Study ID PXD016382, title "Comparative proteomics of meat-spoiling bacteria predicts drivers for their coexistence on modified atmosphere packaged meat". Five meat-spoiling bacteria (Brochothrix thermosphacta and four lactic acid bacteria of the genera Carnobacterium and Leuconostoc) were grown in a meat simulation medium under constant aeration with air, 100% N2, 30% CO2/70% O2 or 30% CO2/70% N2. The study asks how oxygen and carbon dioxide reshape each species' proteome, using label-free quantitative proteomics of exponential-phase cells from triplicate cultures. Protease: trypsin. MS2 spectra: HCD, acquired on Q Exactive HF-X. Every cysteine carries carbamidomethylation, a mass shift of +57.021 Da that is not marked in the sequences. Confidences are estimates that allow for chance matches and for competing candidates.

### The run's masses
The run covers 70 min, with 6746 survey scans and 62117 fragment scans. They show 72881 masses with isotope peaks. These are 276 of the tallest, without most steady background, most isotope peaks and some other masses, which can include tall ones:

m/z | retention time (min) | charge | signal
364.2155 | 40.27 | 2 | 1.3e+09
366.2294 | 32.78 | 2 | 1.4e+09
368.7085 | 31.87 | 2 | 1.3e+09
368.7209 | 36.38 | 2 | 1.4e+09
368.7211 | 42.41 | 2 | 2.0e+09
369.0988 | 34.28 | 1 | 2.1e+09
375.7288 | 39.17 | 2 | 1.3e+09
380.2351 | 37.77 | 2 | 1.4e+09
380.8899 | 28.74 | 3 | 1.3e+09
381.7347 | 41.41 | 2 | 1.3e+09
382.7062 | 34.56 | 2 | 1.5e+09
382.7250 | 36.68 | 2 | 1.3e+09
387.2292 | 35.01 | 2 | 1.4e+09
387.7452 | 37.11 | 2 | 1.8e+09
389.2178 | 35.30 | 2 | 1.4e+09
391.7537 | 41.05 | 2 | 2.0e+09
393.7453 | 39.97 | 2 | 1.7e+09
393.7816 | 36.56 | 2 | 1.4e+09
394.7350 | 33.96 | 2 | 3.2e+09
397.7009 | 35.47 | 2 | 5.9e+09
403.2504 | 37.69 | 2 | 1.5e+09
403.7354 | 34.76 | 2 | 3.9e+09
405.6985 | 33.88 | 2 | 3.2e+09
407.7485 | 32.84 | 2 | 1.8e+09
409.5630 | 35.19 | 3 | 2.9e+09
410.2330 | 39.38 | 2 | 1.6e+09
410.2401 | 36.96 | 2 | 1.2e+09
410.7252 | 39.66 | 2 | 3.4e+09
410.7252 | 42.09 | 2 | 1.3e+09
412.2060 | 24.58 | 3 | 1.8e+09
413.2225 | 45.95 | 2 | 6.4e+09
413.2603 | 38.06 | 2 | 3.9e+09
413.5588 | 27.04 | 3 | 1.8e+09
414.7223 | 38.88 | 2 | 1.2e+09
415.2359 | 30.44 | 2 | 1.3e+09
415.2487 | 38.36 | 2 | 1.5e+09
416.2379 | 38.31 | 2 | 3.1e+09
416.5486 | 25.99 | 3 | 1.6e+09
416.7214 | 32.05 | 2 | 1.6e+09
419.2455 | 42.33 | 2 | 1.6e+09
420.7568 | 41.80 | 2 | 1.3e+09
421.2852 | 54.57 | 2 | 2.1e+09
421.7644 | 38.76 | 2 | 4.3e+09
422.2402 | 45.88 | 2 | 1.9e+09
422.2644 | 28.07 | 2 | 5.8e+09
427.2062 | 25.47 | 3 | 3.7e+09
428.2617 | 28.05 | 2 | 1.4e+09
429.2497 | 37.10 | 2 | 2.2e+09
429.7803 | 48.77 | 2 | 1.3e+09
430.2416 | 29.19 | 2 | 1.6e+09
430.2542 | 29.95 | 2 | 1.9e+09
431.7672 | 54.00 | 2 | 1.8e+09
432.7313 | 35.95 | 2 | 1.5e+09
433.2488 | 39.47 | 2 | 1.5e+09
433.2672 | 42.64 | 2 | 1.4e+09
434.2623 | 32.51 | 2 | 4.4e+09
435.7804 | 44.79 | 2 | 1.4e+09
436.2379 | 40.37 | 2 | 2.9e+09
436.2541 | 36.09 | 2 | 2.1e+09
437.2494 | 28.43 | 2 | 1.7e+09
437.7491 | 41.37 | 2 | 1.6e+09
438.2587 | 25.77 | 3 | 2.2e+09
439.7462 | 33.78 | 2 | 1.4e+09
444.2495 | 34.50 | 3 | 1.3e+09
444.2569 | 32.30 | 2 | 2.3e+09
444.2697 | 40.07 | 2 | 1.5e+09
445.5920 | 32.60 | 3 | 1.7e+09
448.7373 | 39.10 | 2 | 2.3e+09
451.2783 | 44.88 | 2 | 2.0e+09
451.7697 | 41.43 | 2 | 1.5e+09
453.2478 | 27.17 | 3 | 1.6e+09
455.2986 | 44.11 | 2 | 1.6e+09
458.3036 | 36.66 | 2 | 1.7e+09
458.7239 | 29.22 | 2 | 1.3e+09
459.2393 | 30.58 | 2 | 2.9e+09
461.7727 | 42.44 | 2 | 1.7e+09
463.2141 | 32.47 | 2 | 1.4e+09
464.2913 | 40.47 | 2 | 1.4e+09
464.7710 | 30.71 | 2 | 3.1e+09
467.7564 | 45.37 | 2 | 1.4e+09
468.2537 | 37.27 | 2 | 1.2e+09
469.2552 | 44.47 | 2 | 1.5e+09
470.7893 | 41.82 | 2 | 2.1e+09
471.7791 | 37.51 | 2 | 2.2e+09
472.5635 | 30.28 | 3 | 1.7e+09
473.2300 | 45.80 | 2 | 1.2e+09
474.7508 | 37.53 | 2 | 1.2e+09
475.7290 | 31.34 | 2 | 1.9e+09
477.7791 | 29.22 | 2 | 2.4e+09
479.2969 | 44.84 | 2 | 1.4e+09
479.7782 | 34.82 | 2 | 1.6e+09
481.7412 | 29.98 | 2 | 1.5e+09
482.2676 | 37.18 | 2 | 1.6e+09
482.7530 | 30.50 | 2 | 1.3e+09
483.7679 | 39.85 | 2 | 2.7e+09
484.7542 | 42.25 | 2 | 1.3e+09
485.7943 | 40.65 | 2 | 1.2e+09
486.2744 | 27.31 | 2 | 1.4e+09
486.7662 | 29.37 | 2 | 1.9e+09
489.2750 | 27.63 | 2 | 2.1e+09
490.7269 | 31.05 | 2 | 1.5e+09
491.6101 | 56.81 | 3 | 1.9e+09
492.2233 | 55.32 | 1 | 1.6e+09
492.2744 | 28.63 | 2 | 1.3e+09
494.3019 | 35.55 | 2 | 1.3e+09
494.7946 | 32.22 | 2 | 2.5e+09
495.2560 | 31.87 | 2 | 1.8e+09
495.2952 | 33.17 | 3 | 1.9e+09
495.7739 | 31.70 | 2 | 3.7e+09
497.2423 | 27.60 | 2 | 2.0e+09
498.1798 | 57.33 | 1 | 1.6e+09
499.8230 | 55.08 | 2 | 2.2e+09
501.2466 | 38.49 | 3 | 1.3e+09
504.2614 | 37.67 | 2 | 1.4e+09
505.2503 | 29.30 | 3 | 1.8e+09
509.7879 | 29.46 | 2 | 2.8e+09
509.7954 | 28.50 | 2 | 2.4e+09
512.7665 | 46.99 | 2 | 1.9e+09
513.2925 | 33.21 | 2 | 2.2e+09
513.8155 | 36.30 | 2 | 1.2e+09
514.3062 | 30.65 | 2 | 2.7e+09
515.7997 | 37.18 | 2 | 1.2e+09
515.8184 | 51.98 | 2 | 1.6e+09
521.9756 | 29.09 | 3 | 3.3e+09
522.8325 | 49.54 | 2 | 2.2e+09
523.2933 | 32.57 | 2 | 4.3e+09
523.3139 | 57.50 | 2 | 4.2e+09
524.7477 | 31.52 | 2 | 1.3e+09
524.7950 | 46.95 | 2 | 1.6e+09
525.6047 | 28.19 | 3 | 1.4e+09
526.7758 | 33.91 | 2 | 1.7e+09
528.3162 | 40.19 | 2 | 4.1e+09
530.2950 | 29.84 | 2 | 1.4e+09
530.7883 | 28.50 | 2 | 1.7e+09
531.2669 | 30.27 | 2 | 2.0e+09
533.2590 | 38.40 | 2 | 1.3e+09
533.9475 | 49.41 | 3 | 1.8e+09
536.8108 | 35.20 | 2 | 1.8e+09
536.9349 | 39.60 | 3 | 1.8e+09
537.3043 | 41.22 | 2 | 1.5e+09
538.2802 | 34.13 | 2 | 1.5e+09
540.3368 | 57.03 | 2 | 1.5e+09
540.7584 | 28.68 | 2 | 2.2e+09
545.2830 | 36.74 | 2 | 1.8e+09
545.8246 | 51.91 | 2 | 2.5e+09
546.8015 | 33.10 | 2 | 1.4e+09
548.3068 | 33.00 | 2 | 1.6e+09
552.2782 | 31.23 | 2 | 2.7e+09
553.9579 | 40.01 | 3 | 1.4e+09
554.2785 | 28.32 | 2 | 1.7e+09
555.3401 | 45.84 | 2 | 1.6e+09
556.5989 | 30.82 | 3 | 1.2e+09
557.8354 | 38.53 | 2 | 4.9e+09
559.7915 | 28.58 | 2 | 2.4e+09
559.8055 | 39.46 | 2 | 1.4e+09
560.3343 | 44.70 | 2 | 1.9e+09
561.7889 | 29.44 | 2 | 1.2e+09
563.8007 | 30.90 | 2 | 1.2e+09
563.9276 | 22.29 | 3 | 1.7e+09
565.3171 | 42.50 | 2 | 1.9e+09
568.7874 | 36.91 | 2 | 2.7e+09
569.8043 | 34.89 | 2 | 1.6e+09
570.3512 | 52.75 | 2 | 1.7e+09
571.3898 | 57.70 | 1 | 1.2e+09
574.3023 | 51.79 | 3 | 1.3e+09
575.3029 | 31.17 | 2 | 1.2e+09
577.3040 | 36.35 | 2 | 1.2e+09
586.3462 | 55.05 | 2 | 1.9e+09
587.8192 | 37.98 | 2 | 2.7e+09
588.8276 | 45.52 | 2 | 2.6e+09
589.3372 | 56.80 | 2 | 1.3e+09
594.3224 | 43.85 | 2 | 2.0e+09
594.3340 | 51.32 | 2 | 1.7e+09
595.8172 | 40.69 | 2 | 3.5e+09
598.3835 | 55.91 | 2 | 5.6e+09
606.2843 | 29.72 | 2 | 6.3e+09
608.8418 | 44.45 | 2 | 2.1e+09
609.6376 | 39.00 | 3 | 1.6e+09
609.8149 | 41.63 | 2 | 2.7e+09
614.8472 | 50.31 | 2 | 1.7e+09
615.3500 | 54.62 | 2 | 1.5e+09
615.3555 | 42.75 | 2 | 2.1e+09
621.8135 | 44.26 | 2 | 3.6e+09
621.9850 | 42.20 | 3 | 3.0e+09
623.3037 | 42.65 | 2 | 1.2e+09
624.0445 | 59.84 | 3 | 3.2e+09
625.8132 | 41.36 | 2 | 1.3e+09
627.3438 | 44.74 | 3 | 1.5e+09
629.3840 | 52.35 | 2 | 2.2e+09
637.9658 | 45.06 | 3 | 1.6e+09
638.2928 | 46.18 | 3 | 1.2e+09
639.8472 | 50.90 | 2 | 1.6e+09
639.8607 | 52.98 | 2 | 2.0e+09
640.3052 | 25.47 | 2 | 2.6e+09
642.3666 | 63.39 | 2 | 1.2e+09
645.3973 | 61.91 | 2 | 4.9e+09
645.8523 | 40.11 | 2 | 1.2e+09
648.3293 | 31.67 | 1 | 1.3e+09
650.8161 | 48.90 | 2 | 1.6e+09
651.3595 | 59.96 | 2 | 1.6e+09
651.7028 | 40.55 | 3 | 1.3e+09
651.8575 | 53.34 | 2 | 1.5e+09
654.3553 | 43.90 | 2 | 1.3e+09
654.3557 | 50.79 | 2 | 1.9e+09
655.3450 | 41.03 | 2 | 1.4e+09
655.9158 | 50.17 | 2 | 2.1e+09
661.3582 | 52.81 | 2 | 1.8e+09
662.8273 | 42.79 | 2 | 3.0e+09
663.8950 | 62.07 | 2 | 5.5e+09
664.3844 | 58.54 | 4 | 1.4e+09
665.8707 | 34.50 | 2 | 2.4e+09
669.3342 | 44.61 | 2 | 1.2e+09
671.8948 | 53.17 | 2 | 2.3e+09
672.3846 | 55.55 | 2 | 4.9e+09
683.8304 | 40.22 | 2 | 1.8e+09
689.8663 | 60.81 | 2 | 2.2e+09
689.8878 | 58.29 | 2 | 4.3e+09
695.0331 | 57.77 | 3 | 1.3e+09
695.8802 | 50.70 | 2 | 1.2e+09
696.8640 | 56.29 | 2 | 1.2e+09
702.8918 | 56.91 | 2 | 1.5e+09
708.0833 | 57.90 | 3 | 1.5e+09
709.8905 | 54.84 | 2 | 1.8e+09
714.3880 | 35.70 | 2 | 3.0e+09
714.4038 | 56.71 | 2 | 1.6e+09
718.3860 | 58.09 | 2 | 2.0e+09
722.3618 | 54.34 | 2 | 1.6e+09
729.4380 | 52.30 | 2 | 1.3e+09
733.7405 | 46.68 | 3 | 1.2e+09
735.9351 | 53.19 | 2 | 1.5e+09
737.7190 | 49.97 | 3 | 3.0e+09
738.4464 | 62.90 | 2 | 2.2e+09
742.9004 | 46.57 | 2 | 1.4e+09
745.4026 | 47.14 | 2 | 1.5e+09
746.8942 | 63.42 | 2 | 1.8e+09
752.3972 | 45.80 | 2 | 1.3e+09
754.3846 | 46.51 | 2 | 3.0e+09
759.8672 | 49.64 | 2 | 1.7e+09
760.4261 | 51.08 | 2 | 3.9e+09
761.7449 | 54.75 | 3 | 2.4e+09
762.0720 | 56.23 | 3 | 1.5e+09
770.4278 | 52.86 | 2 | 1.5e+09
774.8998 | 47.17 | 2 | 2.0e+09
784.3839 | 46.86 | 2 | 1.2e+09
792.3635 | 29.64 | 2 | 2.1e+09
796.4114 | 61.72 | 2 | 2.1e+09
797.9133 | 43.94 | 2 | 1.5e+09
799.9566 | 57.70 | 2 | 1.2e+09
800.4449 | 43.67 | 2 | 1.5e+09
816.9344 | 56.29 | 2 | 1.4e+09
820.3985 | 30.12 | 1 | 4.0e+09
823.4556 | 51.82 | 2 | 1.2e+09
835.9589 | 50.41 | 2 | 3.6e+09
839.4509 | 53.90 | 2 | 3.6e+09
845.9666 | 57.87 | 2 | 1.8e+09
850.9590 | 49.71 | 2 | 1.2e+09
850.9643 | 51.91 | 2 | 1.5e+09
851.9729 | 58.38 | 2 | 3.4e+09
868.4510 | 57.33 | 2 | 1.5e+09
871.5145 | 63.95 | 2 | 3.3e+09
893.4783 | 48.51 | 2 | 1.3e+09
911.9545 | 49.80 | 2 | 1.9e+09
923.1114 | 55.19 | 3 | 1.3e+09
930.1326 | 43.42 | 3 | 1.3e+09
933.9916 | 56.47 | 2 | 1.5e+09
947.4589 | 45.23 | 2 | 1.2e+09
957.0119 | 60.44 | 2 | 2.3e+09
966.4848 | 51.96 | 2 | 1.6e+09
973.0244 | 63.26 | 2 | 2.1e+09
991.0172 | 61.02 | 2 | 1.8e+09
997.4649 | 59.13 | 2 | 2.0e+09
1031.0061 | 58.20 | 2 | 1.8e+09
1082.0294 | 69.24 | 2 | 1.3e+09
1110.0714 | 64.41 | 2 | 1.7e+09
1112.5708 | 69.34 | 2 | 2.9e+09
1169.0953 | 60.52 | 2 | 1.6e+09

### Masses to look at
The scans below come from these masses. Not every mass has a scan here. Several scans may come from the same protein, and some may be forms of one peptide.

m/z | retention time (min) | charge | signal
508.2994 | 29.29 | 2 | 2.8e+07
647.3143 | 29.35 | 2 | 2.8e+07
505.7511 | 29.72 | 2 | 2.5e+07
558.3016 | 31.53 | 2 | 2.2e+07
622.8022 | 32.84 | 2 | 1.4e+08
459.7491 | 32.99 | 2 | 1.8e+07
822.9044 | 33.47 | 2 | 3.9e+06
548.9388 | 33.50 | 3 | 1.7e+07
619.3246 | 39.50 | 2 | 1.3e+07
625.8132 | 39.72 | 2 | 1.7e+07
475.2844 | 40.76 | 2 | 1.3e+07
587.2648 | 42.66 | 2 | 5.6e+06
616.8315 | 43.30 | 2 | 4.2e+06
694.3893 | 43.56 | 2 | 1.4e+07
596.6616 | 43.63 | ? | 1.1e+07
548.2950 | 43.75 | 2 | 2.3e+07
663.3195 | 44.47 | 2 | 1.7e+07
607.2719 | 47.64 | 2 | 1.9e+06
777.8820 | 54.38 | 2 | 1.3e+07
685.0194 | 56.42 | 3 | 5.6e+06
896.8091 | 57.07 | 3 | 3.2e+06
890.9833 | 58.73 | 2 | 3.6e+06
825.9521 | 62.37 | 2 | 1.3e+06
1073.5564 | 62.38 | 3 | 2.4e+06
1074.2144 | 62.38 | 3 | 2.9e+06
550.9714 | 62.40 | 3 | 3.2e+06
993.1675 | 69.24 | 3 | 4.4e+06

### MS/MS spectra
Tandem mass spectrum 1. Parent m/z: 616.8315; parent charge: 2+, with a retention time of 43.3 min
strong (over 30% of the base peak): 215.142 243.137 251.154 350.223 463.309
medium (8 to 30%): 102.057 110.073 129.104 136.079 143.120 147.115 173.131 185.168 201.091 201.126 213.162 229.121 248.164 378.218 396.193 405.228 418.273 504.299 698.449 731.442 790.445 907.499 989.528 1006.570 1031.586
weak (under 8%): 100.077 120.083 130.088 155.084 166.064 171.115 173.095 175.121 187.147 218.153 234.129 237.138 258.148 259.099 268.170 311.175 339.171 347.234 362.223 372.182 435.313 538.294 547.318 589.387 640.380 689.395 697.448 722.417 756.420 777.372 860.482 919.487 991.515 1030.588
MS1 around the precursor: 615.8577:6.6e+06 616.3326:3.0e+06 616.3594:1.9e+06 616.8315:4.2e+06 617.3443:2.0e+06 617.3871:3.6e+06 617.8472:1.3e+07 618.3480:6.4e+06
Labelled peaks:
  102.057 E immonium
  129.104 y1-H2O+
  130.088 y1-NH3+
  147.115 y1+
  215.142 a2+
  243.137 b2+
  248.164 y2+
  347.234 y3+
  372.182 b3+
  418.273 y4+
  547.318 y5+
  731.442 y7+
  860.482 y8+
  989.528 y9+
Peptide matches:
1. LEEELAEAVTK with an M+1 precursor (99%)
Source protein: Chromosome partition protein Smc (smc, A0A7Z8CXQ5)

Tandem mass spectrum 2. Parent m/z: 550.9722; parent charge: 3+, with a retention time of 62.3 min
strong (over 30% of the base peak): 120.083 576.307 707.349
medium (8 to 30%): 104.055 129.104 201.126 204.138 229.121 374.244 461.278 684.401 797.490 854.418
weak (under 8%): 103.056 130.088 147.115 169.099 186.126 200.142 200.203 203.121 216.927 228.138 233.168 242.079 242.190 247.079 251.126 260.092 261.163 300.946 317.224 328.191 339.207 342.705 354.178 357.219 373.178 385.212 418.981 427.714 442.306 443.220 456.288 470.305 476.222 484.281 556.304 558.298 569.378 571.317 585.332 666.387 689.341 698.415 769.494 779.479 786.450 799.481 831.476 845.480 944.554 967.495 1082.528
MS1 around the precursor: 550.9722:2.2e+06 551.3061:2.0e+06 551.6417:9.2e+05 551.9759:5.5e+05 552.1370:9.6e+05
Labelled peaks:
  104.055 M immonium
  120.083 F immonium
  129.104 y1-H2O+
  130.088 y1-NH3+
  147.115 y1+
  186.126 y2-H2O+
  201.126 DI-CO internal
  204.138 y2+
  228.138 GLG internal
  229.121 DI internal
  233.168 LF-CO internal
  242.079 DSG-H2O internal
  242.190 b2+
  247.079 MD internal
  260.092 DSG internal
  261.163 LF internal
  317.224 y3+
  328.191 DIV internal
  339.207 b3-H2O+
  342.705 b6++
  354.178 y7++
  357.219 b3+
  373.178 DSGL internal
  374.244 y4+
  427.714 y8++
  442.306 a4+
  443.220 DIVD internal
  456.288 KDIV internal
  461.278 y5+
  470.305 b4+
  558.298 y6-H2O+
  569.378 b5+
  576.307 y6+
  666.387 b6-H2O+
  684.401 b6+
  689.341 y7-H2O+
  707.349 y7+
  769.494 a7+
  779.479 b7-H2O+
  797.490 b7+
  854.418 y8+
  944.554 b8+
  967.495 y9+
  1082.528 y10+
Peptide matches:
1. LKDIVDLFMDSGLGK (99%)
Source protein: Chromosome partition protein Smc (smc, A0A7Z8CXQ5)

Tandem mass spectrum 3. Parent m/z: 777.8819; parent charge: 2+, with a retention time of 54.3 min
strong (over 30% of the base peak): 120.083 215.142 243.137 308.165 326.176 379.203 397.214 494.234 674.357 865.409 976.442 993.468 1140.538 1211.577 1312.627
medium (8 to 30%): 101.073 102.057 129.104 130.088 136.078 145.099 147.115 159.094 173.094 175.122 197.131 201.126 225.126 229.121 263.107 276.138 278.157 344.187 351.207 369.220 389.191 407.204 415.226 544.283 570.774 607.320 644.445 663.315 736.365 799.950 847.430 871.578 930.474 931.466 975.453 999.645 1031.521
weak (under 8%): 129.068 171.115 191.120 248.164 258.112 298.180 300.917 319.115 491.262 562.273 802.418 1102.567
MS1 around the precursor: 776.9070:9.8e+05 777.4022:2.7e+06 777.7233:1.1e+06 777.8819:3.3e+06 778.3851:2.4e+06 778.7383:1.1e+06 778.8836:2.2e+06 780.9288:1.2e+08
Labelled peaks:
  101.073 Q immonium
  102.057 a1+
  120.083 F immonium
  129.104 y1-H2O+
  130.088 y1-NH3+
  145.099 TA-CO internal
  147.115 y1+
  173.094 TA internal
  201.126 LS internal
  215.142 a2+
  225.126 b2-H2O+
  243.137 b2+
  258.112 QE internal
  276.138 FQ internal
  278.157 y2+
  326.176 b3-H2O+
  344.187 b3+
  389.191 y3-H2O+
  397.214 b4-H2O+
  407.204 y3+
  415.226 b4+
  494.234 y4+
  544.283 b5-H2O+
  570.774 y9++
  607.320 y5+
  736.365 y6+
  865.409 y7+
  975.453 y8-H2O+
  976.442 y8-NH3+
  993.468 y8+
  1140.538 y9+
  1211.577 y10+
  1312.627 y11+
Peptide matches:
1. ELTAFQEELSEMK (99%)
Source protein: Chromosome partition protein Smc (smc, A0A7Z8CXQ5)

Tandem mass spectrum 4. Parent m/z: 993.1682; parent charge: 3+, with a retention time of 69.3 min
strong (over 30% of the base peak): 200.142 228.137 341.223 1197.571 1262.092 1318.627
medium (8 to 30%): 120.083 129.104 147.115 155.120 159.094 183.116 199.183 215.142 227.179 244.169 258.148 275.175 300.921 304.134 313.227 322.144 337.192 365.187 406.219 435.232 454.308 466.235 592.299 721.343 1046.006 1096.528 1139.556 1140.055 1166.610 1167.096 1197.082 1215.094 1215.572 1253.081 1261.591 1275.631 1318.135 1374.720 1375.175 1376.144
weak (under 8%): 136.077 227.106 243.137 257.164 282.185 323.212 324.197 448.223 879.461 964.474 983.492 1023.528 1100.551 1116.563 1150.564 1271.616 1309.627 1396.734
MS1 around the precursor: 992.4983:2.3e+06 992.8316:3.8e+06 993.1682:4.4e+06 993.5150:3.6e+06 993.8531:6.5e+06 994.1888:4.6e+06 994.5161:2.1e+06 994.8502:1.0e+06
Labelled peaks:
  129.104 y1-H2O+
  136.077 Y immonium
  147.115 y1+
  159.094 W immonium
  199.183 LL-CO internal
  200.142 a2+
  215.142 TI internal
  227.179 LL internal
  228.137 b2+
  243.137 LE internal
  257.164 y2-H2O+
  258.148 y2-NH3+
  275.175 y2+
  313.227 a3+
  323.212 b3-H2O+
  324.197 b3-NH3+
  341.223 b3+
  406.219 y3+
  454.308 b4+
  592.299 y4+
  721.343 y5+
  1139.556 y18++
  1140.055 y18++ isotope
  1253.081 y20-NH3++
  1261.591 y20++
  1262.092 y20++ isotope
  1309.627 y21-NH3++
  1318.135 y21++
  1318.627 y21++ isotope
Peptide matches:
1. NLLLEDSTYTIETLRDDYVEWMQK with an M+2 precursor (90%)
Source protein: Chromosome partition protein Smc (smc, A0A7Z8CXQ5)

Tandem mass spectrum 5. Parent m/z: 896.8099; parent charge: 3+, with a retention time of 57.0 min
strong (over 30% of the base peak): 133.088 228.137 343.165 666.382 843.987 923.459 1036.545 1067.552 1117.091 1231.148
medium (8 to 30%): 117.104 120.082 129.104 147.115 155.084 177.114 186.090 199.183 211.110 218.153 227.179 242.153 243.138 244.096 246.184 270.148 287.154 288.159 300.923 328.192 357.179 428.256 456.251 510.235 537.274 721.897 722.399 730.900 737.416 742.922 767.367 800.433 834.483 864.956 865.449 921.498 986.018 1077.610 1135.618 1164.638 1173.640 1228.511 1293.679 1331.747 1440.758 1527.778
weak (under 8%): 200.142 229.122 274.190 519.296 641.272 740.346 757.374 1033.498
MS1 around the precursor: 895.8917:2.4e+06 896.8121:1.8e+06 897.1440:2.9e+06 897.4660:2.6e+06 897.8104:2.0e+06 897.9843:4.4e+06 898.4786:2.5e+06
Labelled peaks:
  129.104 y1-H2O+
  147.115 y1+
  200.142 a2+
  211.110 b2-NH3+
  218.153 y2+
  228.137 b2+
  270.148 SSI-H2O internal
  288.159 SSI internal
  328.192 DIV internal
  343.165 b3+
  357.179 QDI internal
  428.256 a4+
  456.251 b4+
  742.922 y13++
  800.433 y14++
  864.956 y15++
  921.498 y16++
  986.018 y17++
  1067.552 y18++
  1117.091 y19++
  1173.640 y20++
  1231.148 y21++
Peptide matches:
1. VQDIVYELEDQVEPLREQSSIAK (99%)
Source protein: Chromosome partition protein Smc (smc, A0A7Z8CXQ5)

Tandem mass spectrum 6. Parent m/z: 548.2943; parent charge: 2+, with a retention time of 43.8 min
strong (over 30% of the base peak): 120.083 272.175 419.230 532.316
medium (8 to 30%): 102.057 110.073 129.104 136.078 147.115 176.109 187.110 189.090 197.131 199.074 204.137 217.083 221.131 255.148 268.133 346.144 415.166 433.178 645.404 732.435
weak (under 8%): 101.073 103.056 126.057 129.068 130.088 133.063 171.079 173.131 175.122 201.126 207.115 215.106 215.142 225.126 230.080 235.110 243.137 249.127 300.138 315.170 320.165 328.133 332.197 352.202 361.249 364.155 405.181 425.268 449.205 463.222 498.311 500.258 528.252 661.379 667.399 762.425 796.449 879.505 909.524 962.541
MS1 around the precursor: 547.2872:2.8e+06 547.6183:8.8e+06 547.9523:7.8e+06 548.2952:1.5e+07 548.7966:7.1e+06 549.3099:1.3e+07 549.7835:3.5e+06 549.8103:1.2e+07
Labelled peaks:
  101.073 Q immonium
  102.057 a1+
  120.083 F immonium
  129.104 y1-H2O+
  130.088 y1-NH3+
  147.115 y1+
  173.131 SI-CO internal
  187.110 y2-NH3+
  189.090 a2+
  199.074 b2-H2O+
  201.126 SI internal
  204.137 y2+
  207.115 SF-CO internal
  217.083 b2+
  235.110 SF internal
  315.170 y3-NH3+
  332.197 y3+
  346.144 b3-H2O+
  364.155 b3+
  419.230 y4+
  433.178 b4-H2O+
  532.316 y5+
  645.404 y6+
  732.435 y7+
  879.505 y8+
Peptide matches:
1. ESFSIISQGK (99%)
Source protein: Chromosome partition protein Smc (smc, A0A7Z8CXQ5)

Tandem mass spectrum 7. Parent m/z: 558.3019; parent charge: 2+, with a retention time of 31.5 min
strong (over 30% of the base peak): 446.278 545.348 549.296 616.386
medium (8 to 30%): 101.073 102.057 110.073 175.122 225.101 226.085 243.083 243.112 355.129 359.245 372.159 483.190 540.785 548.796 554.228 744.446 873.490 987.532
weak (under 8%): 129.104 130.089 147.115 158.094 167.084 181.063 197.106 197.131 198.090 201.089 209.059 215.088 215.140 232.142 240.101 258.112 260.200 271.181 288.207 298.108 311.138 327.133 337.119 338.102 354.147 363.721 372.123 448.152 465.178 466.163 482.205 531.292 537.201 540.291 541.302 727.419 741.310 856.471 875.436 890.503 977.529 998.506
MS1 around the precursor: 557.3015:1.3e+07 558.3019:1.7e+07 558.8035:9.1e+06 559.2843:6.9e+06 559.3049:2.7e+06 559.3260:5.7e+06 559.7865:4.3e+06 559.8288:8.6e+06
Labelled peaks:
  101.073 a1+
  102.057 E immonium
  158.094 y1-NH3+
  175.122 y1+
  225.101 b2-H2O+
  226.085 b2-NH3+
  240.101 EQ-H2O internal
  243.112 b2+
  258.112 EQ internal
  271.181 y2-NH3+
  288.207 y2+
  354.147 b3-H2O+
  355.129 b3-NH3+
  359.245 y3+
  363.721 y7-H2O++
  372.159 b3+
  446.278 y4+
  482.205 b4-H2O+
  483.190 b4-NH3+
  545.348 y5+
  549.296 p-H2O++
  554.228 b5-NH3+
  616.386 y6+
  727.419 y7-NH3+
  744.446 y7+
  856.471 y8-NH3+
  873.490 y8+
  987.532 y9+
Peptide matches:
1. QNEQAVSALR (99%)
Source protein: Chromosome partition protein Smc (smc, A0A7Z8CXQ5)

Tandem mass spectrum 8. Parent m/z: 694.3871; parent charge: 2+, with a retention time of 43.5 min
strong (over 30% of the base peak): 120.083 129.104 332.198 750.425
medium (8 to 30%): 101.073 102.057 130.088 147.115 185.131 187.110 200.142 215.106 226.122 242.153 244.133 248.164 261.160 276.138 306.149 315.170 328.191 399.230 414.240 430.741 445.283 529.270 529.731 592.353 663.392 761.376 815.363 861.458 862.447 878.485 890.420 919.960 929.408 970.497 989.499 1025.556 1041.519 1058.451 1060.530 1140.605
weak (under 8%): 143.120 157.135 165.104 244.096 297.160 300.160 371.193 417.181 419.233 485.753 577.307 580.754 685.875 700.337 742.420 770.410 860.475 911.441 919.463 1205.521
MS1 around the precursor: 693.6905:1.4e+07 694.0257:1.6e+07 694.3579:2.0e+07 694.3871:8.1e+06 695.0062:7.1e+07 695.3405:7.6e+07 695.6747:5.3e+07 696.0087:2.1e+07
Labelled peaks:
  102.057 E immonium
  129.104 y1-H2O+
  130.088 y1-NH3+
  147.115 y1+
  248.164 y2+
  399.230 b3+
  430.741 y8++
  485.753 b8++
  685.875 p-NH3++
  742.420 a6+
  770.410 b6+
  860.475 y8+
  970.497 b8+
  989.499 y9+
  1041.519 b9+
  1140.605 b10+
Peptide matches:
1. RLEEELAEAVTK (99%)
Source protein: Chromosome partition protein Smc (smc, A0A7Z8CXQ5)
Another precursor seems to contribute: AKDVDGNDNEFQSAFIANK/3 at m/z 695.01, with b2+ 200.142, y2+ 261.160, b3+ 315.170, y3+ 332.198, b4+ 414.240, y4+ 445.283, y5+ 592.353, y6+ 663.392, y7+ 750.425, b8+ 815.363, y8+ 878.485, b9+ 929.408, y9+ 1025.556, b10+ 1058.451, b11+ 1205.521

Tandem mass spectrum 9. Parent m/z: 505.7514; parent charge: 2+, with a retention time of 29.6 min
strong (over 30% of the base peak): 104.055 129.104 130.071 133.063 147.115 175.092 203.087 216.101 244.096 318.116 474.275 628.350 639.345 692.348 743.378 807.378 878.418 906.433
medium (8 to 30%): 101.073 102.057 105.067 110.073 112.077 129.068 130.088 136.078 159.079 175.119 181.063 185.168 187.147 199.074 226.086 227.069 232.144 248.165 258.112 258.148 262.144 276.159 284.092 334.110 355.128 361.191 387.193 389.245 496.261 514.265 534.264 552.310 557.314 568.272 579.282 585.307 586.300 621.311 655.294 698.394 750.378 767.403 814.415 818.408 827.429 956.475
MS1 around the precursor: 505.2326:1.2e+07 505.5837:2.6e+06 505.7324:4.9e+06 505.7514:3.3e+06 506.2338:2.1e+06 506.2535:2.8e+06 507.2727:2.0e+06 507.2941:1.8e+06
Labelled peaks:
  101.073 Q immonium
  102.057 E immonium
  129.104 y1-H2O+
  130.088 y1-NH3+
  136.078 Y immonium
  147.115 y1+
  216.101 a2+
  226.086 b2-H2O+
  227.069 b2-NH3+
  244.096 b2+
  258.148 y2-H2O+
  276.159 y2+
  355.128 b3-NH3+
  389.245 y3+
  552.310 y4+
  639.345 y5+
  750.378 y6-NH3+
  767.403 y6+
Peptide matches:
1. NEQSYLEK (99%)
Source protein: Chromosome partition protein Smc (smc, A0A7Z8CXQ5)
Another precursor seems to contribute: MADAM(ox)IEGR/2 at m/z 505.23, with b2+ 203.087, y2+ 232.144, b3+ 318.116, y3+ 361.191, y4+ 474.275, y5+ 621.311, y6+ 692.348, y7+ 807.378, y8+ 878.418

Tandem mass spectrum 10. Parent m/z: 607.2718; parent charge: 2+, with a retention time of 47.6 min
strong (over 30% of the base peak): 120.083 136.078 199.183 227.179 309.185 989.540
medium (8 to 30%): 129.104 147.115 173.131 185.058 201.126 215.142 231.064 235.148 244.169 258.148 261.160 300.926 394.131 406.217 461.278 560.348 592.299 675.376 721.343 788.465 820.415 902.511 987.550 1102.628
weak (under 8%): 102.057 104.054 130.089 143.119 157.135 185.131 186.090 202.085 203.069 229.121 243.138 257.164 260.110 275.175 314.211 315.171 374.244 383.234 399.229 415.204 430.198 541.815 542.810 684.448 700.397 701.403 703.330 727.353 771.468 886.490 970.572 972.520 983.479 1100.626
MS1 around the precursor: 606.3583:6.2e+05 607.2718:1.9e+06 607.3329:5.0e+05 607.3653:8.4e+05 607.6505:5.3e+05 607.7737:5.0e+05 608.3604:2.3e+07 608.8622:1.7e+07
Labelled peaks:
  102.057 E immonium
  104.054 M immonium
  129.104 y1-H2O+
  130.089 y1-NH3+
  136.078 Y immonium
  147.115 y1+
  203.069 a2+
  231.064 b2+
  257.164 y2-H2O+
  258.148 y2-NH3+
  275.175 y2+
  394.131 b3+
  406.217 y3+
  415.204 VEW internal
  592.299 y4+
  703.330 y5-H2O+
  721.343 y5+
  820.415 y6+
  983.479 y7+
Peptide matches:
1. DDYVEWMQK (99%)
Source protein: Chromosome partition protein Smc (smc, A0A7Z8CXQ5)

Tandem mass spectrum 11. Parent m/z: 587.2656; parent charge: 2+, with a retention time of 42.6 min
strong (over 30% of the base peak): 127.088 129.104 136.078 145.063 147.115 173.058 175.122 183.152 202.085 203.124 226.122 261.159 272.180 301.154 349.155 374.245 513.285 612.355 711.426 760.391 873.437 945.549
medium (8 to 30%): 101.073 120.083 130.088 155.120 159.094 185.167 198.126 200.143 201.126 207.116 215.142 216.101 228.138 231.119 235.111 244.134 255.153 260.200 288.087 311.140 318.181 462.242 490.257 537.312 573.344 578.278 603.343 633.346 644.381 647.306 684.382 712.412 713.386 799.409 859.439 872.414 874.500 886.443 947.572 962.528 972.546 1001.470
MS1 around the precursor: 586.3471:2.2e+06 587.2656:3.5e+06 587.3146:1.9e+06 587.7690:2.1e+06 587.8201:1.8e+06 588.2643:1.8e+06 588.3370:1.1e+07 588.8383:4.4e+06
Labelled peaks:
  120.083 F immonium
  129.104 y1-H2O+
  130.088 y1-NH3+
  136.078 Y immonium
  145.063 a2+
  147.115 y1+
  173.058 b2+
  244.134 y2-NH3+
  261.159 y2+
  288.087 b3+
  374.245 y3+
  537.312 y4+
  684.382 y5+
  799.409 y6+
  886.443 y7+
  1001.470 y8+
Peptide matches:
1. N(deam)GDSDFYLNK (95%)
Source protein: Chromosome partition protein Smc (smc, A0A7Z8CXQ5)

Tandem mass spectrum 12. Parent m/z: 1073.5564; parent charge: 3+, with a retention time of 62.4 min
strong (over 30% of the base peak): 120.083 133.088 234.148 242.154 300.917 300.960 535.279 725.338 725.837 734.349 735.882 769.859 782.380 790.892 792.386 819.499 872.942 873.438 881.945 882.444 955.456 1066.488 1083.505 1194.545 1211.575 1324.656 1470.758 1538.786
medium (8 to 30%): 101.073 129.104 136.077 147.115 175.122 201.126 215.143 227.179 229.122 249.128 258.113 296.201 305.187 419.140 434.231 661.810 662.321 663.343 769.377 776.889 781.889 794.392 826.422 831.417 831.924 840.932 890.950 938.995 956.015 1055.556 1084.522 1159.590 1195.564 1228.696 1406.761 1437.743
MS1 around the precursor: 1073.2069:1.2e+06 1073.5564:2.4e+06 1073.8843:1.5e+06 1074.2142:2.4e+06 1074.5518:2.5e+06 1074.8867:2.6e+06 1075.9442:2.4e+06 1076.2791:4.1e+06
Labelled peaks:
  101.073 a1+
  129.104 y1-H2O+
  136.077 Y immonium
  147.115 y1+
  201.126 VT internal
  215.143 TL internal
  227.179 II internal
  229.122 LD internal
  234.148 y2+
  242.154 QL internal
  258.113 b2+
  305.187 y3+
  434.231 y4+
  535.279 y5+
  661.810 b12-NH3++
  663.343 y6+
  725.338 b13-H2O++
  725.837 b13-NH3++
  734.349 b13++
  769.377 b7-H2O+
  781.889 b14-H2O++
  782.380 b14-NH3++
  790.892 b14++
  792.386 y7+
  831.417 b15-H2O++
  831.924 b15-NH3++
  881.945 b16-H2O++
  882.444 b16-NH3++
  890.950 b16++
  938.995 b17-NH3++
  955.456 y8+
  1066.488 y9-NH3+
  1083.505 y9+
  1194.545 y10-NH3+
  1211.575 y10+
  1324.656 y11+
  1437.743 y12+
  1538.786 y13+
Peptide matches:
1. QELDSTLDHTQAQLVTIIQQYEQTEASK with an M+1 precursor (99%)
Source protein: Chromosome partition protein Smc (smc, A0A7Z8CXQ5)

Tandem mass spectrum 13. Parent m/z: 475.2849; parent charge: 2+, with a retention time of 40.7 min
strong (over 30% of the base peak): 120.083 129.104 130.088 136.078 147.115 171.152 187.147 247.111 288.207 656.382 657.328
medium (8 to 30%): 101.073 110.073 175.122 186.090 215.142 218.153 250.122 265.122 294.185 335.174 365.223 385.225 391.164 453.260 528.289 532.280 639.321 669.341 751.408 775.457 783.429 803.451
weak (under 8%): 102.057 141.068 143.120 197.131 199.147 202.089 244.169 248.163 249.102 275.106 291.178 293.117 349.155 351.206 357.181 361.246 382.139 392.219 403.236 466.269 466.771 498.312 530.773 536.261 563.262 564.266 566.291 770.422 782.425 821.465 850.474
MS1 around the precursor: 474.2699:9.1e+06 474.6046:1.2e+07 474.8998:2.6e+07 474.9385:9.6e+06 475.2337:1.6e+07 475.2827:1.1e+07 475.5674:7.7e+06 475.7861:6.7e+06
Labelled peaks:
  120.083 F immonium
  129.104 y1-H2O+
  130.088 y1-NH3+
  147.115 y1+
  291.178 b5-H2O++
  294.185 y2+
  351.206 y3+
  385.225 b3+
  466.771 p-NH3++
  498.312 b4+
  656.382 b6+
  775.457 a7+
  803.451 b7+
Peptide matches:
1. RIDITGFK (99%)
Source protein: Chromosome partition protein Smc (smc, A0A7Z8CXQ5)
Another precursor seems to contribute: EYANYLHEDLR/3 at m/z 474.90, with y1+ 175.122, y2+ 288.207, b2+ 293.117, y3+ 403.236, y4+ 532.280, y5+ 669.341, y6+ 782.425

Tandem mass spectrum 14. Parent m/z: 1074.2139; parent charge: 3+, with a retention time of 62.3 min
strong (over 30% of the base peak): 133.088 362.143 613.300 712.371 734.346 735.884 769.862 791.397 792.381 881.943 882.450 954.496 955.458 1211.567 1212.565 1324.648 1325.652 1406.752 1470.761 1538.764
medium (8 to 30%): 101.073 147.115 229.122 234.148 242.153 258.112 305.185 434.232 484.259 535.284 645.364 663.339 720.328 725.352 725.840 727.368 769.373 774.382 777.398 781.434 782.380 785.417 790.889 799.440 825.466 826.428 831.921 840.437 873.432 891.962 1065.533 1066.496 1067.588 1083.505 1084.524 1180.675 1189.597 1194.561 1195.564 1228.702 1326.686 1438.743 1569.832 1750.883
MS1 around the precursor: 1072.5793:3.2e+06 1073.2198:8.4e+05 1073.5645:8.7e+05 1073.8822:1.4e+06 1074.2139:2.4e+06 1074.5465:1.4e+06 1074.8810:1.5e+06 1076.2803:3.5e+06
Labelled peaks:
  101.073 a1+
  147.115 y1+
  234.148 y2+
  258.112 b2+
  305.185 y3+
  434.232 y4+
  663.339 y6+
  725.840 b13-NH3++
  734.346 b13++
  782.380 b14-NH3++
  790.889 b14++
  791.397 b14++ isotope
  792.381 y7+
  881.943 b16-H2O++
  882.450 b16-H2O++ isotope
  1083.505 y9+
  1211.567 y10+
  1212.565 y10+ isotope
  1324.648 y11+
  1325.652 y11+ isotope
Peptide matches:
1. QELDSTLDHTQAQLVTIIQQYEQTEASK with an M+3 precursor (85%)
Source protein: Chromosome partition protein Smc (smc, A0A7Z8CXQ5)

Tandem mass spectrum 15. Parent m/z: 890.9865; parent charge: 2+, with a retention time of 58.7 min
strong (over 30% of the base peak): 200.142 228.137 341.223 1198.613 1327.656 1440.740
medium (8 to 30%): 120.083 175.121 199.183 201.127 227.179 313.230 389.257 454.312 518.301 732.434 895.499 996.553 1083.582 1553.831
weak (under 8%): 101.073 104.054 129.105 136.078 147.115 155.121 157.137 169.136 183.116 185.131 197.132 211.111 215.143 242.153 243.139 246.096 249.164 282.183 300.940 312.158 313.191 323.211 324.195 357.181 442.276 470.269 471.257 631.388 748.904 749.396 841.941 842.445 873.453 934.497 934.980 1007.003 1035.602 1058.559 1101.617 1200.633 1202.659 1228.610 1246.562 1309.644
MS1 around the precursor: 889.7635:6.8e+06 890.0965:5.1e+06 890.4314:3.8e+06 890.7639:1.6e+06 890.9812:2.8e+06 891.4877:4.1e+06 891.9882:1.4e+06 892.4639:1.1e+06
Labelled peaks:
  136.078 Y immonium
  175.121 y1+
  197.132 TI-H2O internal
  199.183 LL-CO internal
  200.142 a2+
  211.111 b2-NH3+
  215.143 TI internal
  227.179 LL internal
  228.137 b2+
  243.139 LE internal
  313.230 a3+
  323.211 b3-H2O+
  324.195 b3-NH3+
  341.223 b3+
  389.257 y3+
  454.312 b4+
  518.301 y4+
  631.388 y5+
  732.434 y6+
  895.499 y7+
  996.553 y8+
  1083.582 y9+
  1198.613 y10+
  1309.644 y11-H2O+
  1327.656 y11+
  1440.740 y12+
  1553.831 y13+
Peptide matches:
1. NLLLEDSTYTIETLR (99%)
Source protein: Chromosome partition protein Smc (smc, A0A7Z8CXQ5)

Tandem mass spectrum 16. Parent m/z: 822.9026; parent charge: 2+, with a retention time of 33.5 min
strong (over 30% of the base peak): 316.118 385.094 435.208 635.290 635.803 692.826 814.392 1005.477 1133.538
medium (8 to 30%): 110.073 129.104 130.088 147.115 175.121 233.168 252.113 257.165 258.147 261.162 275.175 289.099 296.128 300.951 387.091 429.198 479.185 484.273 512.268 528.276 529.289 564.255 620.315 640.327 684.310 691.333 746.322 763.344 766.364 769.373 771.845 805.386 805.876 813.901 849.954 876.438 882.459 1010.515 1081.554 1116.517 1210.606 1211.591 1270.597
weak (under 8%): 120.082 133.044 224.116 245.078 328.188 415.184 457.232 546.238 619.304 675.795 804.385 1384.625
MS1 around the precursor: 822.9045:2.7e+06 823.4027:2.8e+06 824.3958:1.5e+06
Labelled peaks:
  110.073 H immonium
  120.082 F immonium
  129.104 y1-H2O+
  130.088 y1-NH3+
  133.044 C(cam) immonium
  147.115 y1+
  224.116 NH-CO internal
  233.168 a2+
  252.113 NH internal
  257.165 y2-H2O+
  258.147 y2-NH3+
  261.162 b2+
  275.175 y2+
  289.099 CQ internal
  435.208 y3+
  484.273 a4+
  512.268 b4+
  546.238 y4-H2O+
  564.255 y4+
  635.290 y5+
  635.803 y10++
  640.327 b5+
  684.310 y11-NH3++
  692.826 y11++
  746.322 y6-NH3+
  763.344 y6+
  766.364 y12++
  769.373 b6+
  813.901 p-H2O++
  814.392 p-NH3++
  876.438 y7+
  882.459 b7+
  1005.477 y8+
  1010.515 b8+
  1081.554 b9+
  1116.517 y9-NH3+
  1133.538 y9+
  1210.606 b10+
  1270.597 y10+
Peptide matches:
1. LFNHQELQAECQK (99%)
Source protein: Chromosome partition protein Smc (smc, A0A7Z8CXQ5)

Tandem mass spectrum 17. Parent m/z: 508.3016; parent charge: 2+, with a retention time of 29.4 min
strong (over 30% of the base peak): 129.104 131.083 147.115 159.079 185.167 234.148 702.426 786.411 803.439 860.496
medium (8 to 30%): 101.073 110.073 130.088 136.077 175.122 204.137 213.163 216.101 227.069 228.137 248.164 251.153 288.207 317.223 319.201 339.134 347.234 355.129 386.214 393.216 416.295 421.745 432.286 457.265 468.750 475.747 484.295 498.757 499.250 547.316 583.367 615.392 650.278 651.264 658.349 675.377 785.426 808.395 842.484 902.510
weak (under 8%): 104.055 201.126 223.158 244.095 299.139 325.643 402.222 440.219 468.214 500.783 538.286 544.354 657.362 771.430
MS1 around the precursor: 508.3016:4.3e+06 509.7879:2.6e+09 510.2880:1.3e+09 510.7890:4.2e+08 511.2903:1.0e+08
Labelled peaks:
  101.073 Q immonium
  129.104 y1-H2O+
  130.088 y1-NH3+
  147.115 y1+
  185.167 a2+
  213.163 b2+
  248.164 y2+
  319.201 y3+
  393.216 y7-H2O++
  402.222 y7++
  432.286 y4+
  547.316 y5+
  657.362 y6-H2O+
  658.349 y6-NH3+
  675.377 y6+
  785.426 y7-H2O+
  786.411 y7-NH3+
  803.439 y7+
  902.510 y8+
Peptide matches:
1. IVQQDLATK (99%)
Source protein: Chromosome partition protein Smc (smc, A0A7Z8CXQ5)

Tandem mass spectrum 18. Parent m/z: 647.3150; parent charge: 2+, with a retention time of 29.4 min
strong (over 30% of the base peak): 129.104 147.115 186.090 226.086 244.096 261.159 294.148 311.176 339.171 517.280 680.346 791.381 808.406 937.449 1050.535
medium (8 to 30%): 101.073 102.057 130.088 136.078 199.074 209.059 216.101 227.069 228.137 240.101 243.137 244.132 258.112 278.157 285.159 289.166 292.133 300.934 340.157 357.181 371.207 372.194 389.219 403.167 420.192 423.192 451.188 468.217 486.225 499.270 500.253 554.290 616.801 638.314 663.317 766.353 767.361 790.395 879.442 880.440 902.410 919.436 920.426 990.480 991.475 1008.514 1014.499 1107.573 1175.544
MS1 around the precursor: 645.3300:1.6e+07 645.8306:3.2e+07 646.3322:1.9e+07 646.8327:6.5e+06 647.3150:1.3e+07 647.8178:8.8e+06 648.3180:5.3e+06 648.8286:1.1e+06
Labelled peaks:
  101.073 Q immonium
  102.057 a1+
  129.104 y1-H2O+
  130.088 y1-NH3+
  136.078 Y immonium
  147.115 y1+
  216.101 a2+
  226.086 b2-H2O+
  227.069 b2-NH3+
  228.137 NL internal
  240.101 EQ-H2O internal
  243.137 LE internal
  244.096 b2+
  244.132 y2-NH3+
  258.112 EQ internal
  261.159 y2+
  292.133 QY internal
  339.171 b3-H2O+
  340.157 b3-NH3+
  357.181 b3+
  371.207 y3-H2O+
  372.194 y3-NH3+
  389.219 y3+
  420.192 QYQ internal
  468.217 b4-H2O+
  486.225 b4+
  499.270 y4-H2O+
  500.253 y4-NH3+
  517.280 y4+
  638.314 p-H2O++
  663.317 y5-NH3+
  680.346 y5+
  791.381 y6-NH3+
  808.406 y6+
  919.436 y7-H2O+
  920.426 y7-NH3+
  937.449 y7+
  1050.535 y8+
Peptide matches:
1. ENLEQYQQNK (99%)
Source protein: Chromosome partition protein Smc (smc, A0A7Z8CXQ5)

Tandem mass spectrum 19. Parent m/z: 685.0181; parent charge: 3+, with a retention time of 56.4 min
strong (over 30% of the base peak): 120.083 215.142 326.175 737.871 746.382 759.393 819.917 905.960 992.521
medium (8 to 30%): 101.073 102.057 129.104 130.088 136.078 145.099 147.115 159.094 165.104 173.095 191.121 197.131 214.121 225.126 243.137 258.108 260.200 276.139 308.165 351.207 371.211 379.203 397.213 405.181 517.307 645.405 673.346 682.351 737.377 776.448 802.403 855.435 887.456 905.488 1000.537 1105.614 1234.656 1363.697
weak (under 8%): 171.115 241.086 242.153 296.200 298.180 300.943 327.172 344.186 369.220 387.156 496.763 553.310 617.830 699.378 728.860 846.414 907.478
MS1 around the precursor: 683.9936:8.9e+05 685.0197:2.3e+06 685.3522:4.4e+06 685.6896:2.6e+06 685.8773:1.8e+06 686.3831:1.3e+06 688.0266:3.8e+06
Compared with scan 3, this peptide measures about 498.28 Da heavier. The peaks in common include scan 3's b2+, b3+ and y1+. Moved by the same mass: that scan's y2+ to 776.448 (y6+ here), y3+ to 905.488 (y7+ here), y4+ to 992.521 (y8+ here), y5+ to 1105.614 (y9+ here), y6+ to 1234.656 (y10+ here).
Labelled peaks:
  101.073 Q immonium
  102.057 a1+
  120.083 F immonium
  129.104 y1-H2O+
  130.088 y1-NH3+
  145.099 TA-CO internal
  147.115 y1+
  173.095 TA internal
  215.142 a2+
  225.126 b2-H2O+
  242.153 QL internal
  243.137 b2+
  260.200 y2+
  276.139 FQ internal
  326.175 b3-H2O+
  344.186 b3+
  387.156 QEE internal
  397.213 b4-H2O+
  405.181 FQE internal
  496.763 y8++
  517.307 y4+
  553.310 y9++
  617.830 y10++
  645.405 y5+
  673.346 y11-H2O++
  682.351 y11++
  737.377 y12-H2O++
  737.871 y12-NH3++
  746.382 y12++
  776.448 y6+
  819.917 y13++
  855.435 y14++
  905.488 y7+
  905.960 y15++
  992.521 y8+
  1105.614 y9+
  1234.656 y10+
  1363.697 y11+
Peptide matches:
1. ELTAFQEELSEMKEQLK (99%)
Source protein: Chromosome partition protein Smc (smc, A0A7Z8CXQ5)

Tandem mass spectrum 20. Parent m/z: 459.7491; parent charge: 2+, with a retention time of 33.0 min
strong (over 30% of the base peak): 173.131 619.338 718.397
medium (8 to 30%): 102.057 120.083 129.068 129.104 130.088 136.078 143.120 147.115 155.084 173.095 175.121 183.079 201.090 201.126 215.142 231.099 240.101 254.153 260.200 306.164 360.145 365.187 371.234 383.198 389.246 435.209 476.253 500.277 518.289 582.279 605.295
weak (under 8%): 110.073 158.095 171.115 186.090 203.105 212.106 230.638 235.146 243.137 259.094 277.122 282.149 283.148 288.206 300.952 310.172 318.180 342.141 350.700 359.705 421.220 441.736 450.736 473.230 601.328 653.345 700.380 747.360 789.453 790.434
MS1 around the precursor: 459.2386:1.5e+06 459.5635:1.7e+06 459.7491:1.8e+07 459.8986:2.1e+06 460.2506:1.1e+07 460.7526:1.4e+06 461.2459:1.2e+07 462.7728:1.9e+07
Labelled peaks:
  102.057 a1+
  129.104 y1-H2O+
  130.088 y1-NH3+
  143.120 AV-CO internal
  147.115 y1+
  171.115 AV internal
  173.095 a2+
  173.131 VT-CO internal
  183.079 b2-H2O+
  201.090 b2+
  201.126 VT internal
  203.105 TE-CO internal
  215.142 EL-CO internal
  231.099 TE internal
  243.137 EL internal
  259.094 EE internal
  260.200 y2+
  282.149 b3-H2O+
  310.172 y5++
  350.700 y6-H2O++
  359.705 y6++
  360.145 TEE internal
  371.234 y3-H2O+
  383.198 b4-H2O+
  389.246 y3+
  473.230 TEEL internal
  500.277 y4-H2O+
  518.289 y4+
  601.328 y5-H2O+
  619.338 y5+
  789.453 y7+
Peptide matches:
1. EAVTEELK (98%)
Source protein: Chromosome partition protein Smc (smc, A0A7Z8CXQ5)

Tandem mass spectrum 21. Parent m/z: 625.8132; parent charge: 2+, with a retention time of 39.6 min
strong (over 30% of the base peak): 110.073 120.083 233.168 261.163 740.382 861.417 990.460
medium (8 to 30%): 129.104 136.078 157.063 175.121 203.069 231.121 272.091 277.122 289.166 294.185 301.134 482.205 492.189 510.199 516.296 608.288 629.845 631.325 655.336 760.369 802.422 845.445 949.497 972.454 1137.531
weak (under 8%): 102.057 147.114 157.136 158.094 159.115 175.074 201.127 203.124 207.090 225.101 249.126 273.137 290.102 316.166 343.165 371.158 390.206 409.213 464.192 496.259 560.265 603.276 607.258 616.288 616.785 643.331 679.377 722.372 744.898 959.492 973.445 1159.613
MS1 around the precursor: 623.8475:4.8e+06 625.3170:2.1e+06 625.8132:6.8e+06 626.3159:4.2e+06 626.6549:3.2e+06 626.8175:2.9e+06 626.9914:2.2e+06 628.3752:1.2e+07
Labelled peaks:
  102.057 E immonium
  120.083 F immonium
  158.094 y1-NH3+
  175.121 y1+
  233.168 a2+
  249.126 FE-CO internal
  261.163 b2+
  277.122 FE internal
  289.166 y2+
  316.166 y5++
  343.165 DNL internal
  390.206 b3+
  516.296 y4+
  560.265 y9-H2O++
  631.325 y5+
  760.369 y6+
  861.417 y7+
  972.454 y8-H2O+
  990.460 y8+
  1137.531 y9+
Peptide matches:
1. LFETEDNLNR (99%)
Source protein: Chromosome partition protein Smc (smc, A0A7Z8CXQ5)
Another precursor seems to contribute: SDSVMVVTVNPEKNETK/3 at m/z 626.32, with y1+ 147.114, b2+ 203.069, b3+ 290.102, y7+ 845.445, y8+ 959.492, y10+ 1159.613

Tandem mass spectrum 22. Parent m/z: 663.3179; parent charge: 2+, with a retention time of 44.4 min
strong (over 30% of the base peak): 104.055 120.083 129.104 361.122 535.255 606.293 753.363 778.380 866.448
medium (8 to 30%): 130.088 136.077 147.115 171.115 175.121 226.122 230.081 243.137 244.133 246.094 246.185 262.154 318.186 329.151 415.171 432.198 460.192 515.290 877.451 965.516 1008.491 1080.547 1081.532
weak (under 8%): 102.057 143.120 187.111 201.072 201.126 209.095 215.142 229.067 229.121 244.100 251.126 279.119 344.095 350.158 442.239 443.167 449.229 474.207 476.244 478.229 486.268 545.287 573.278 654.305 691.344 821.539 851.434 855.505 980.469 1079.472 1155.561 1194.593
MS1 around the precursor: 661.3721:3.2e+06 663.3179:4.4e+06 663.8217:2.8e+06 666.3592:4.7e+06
Labelled peaks:
  102.057 E immonium
  104.055 M immonium
  120.083 F immonium
  175.121 y1+
  229.067 b2-NH3+
  230.081 ND internal
  246.094 b2+
  262.154 y2+
  329.151 NDV internal
  344.095 b3-NH3+
  361.122 b3+
  432.198 a4+
  442.239 NDVI internal
  443.167 b4-NH3+
  460.192 b4+
  478.229 y4+
  535.255 y5+
  545.287 a5+
  573.278 b5+
  606.293 y6+
  753.363 y7+
  866.448 y8+
  965.516 y9+
  1080.547 y10+
  1194.593 y11+
Peptide matches:
1. MNDVIFAGSESR (99%)
Source protein: Chromosome partition protein Smc (smc, A0A7Z8CXQ5)
Another precursor seems to contribute: VAFMVSSQVDSR/2 at m/z 663.34, with b2+ 171.115, b3+ 318.186, b4+ 449.229, y6+ 691.344, y7+ 778.380, y8+ 877.451, y9+ 1008.491, y10+ 1155.561

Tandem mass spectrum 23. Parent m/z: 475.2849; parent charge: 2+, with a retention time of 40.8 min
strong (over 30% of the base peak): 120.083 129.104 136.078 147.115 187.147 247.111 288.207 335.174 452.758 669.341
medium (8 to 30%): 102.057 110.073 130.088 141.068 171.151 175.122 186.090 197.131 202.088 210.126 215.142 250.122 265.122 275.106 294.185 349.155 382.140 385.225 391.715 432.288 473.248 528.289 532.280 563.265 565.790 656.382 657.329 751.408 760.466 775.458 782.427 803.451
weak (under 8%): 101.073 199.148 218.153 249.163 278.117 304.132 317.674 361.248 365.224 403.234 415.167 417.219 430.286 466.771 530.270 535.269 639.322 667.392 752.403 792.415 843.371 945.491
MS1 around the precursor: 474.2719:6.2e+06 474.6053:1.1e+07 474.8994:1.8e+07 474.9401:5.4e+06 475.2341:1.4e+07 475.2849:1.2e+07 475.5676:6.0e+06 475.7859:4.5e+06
Same precursor as scan 13 and at about the same time. The peaks in common include scan 13's b3+, b6+, b7+, y1+ and y2+.
Labelled peaks:
  120.083 F immonium
  129.104 y1-H2O+
  130.088 y1-NH3+
  147.115 y1+
  294.185 y2+
  385.225 b3+
  466.771 p-NH3++
  656.382 b6+
  775.458 a7+
  803.451 b7+
Peptide matches:
1. RIDITGFK (85%)
Source protein: Chromosome partition protein Smc (smc, A0A7Z8CXQ5)
Another precursor seems to contribute: EYANYLHEDLR/3 at m/z 474.90, with y1+ 175.122, y2+ 288.207, y3+ 403.234, y4+ 532.280, y5+ 669.341, y6+ 782.427, y7+ 945.491

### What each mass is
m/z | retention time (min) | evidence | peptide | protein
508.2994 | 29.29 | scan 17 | IVQQDLATK | smc
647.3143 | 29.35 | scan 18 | ENLEQYQQNK | smc
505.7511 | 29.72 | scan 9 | NEQSYLEK | smc
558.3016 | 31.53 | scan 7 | QNEQAVSALR | smc
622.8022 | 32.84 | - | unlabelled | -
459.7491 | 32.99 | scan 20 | EAVTEELK | smc
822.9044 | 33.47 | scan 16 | LFNHQELQAECQK | smc
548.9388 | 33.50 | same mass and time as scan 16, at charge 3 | LFNHQELQAECQK | smc
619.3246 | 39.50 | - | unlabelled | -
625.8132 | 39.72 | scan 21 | LFETEDNLNR | smc
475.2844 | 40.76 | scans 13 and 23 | RIDITGFK | smc
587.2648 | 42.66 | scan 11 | N(deam)GDSDFYLNK | smc
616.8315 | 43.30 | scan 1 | LEEELAEAVTK with an M+1 precursor | smc
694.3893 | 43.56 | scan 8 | RLEEELAEAVTK | smc
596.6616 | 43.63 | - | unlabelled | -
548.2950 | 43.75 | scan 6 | ESFSIISQGK | smc
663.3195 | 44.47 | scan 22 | MNDVIFAGSESR | smc
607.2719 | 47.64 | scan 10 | DDYVEWMQK | smc
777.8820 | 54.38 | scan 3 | ELTAFQEELSEMK | smc
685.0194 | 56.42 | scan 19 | ELTAFQEELSEMKEQLK | smc
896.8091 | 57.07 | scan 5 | VQDIVYELEDQVEPLREQSSIAK | smc
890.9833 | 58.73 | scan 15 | NLLLEDSTYTIETLR | smc
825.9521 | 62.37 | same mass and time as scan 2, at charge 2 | LKDIVDLFMDSGLGK | smc
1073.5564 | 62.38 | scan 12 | QELDSTLDHTQAQLVTIIQQYEQTEASK with an M+1 precursor | smc
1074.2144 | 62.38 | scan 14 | QELDSTLDHTQAQLVTIIQQYEQTEASK with an M+3 precursor | smc
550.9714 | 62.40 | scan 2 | LKDIVDLFMDSGLGK | smc
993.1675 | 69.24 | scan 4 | NLLLEDSTYTIETLRDDYVEWMQK with an M+2 precursor | smc

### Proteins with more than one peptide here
- Scans 1, 2, 3, 4, 5, 6, 7, 8, 9, 10, 11, 12, 13, 14, 15, 16, 17, 18, 19, 20, 21, 22 and 23: 21 peptides of Chromosome partition protein Smc (smc, A0A7Z8CXQ5). These scans cover residues 5-12, 61-72, 107-116, 121-145, 181-213, 247-273, 277-304, 316-325, 368-391, 397-404, 422-433 and 435-464 of its 1192 residues.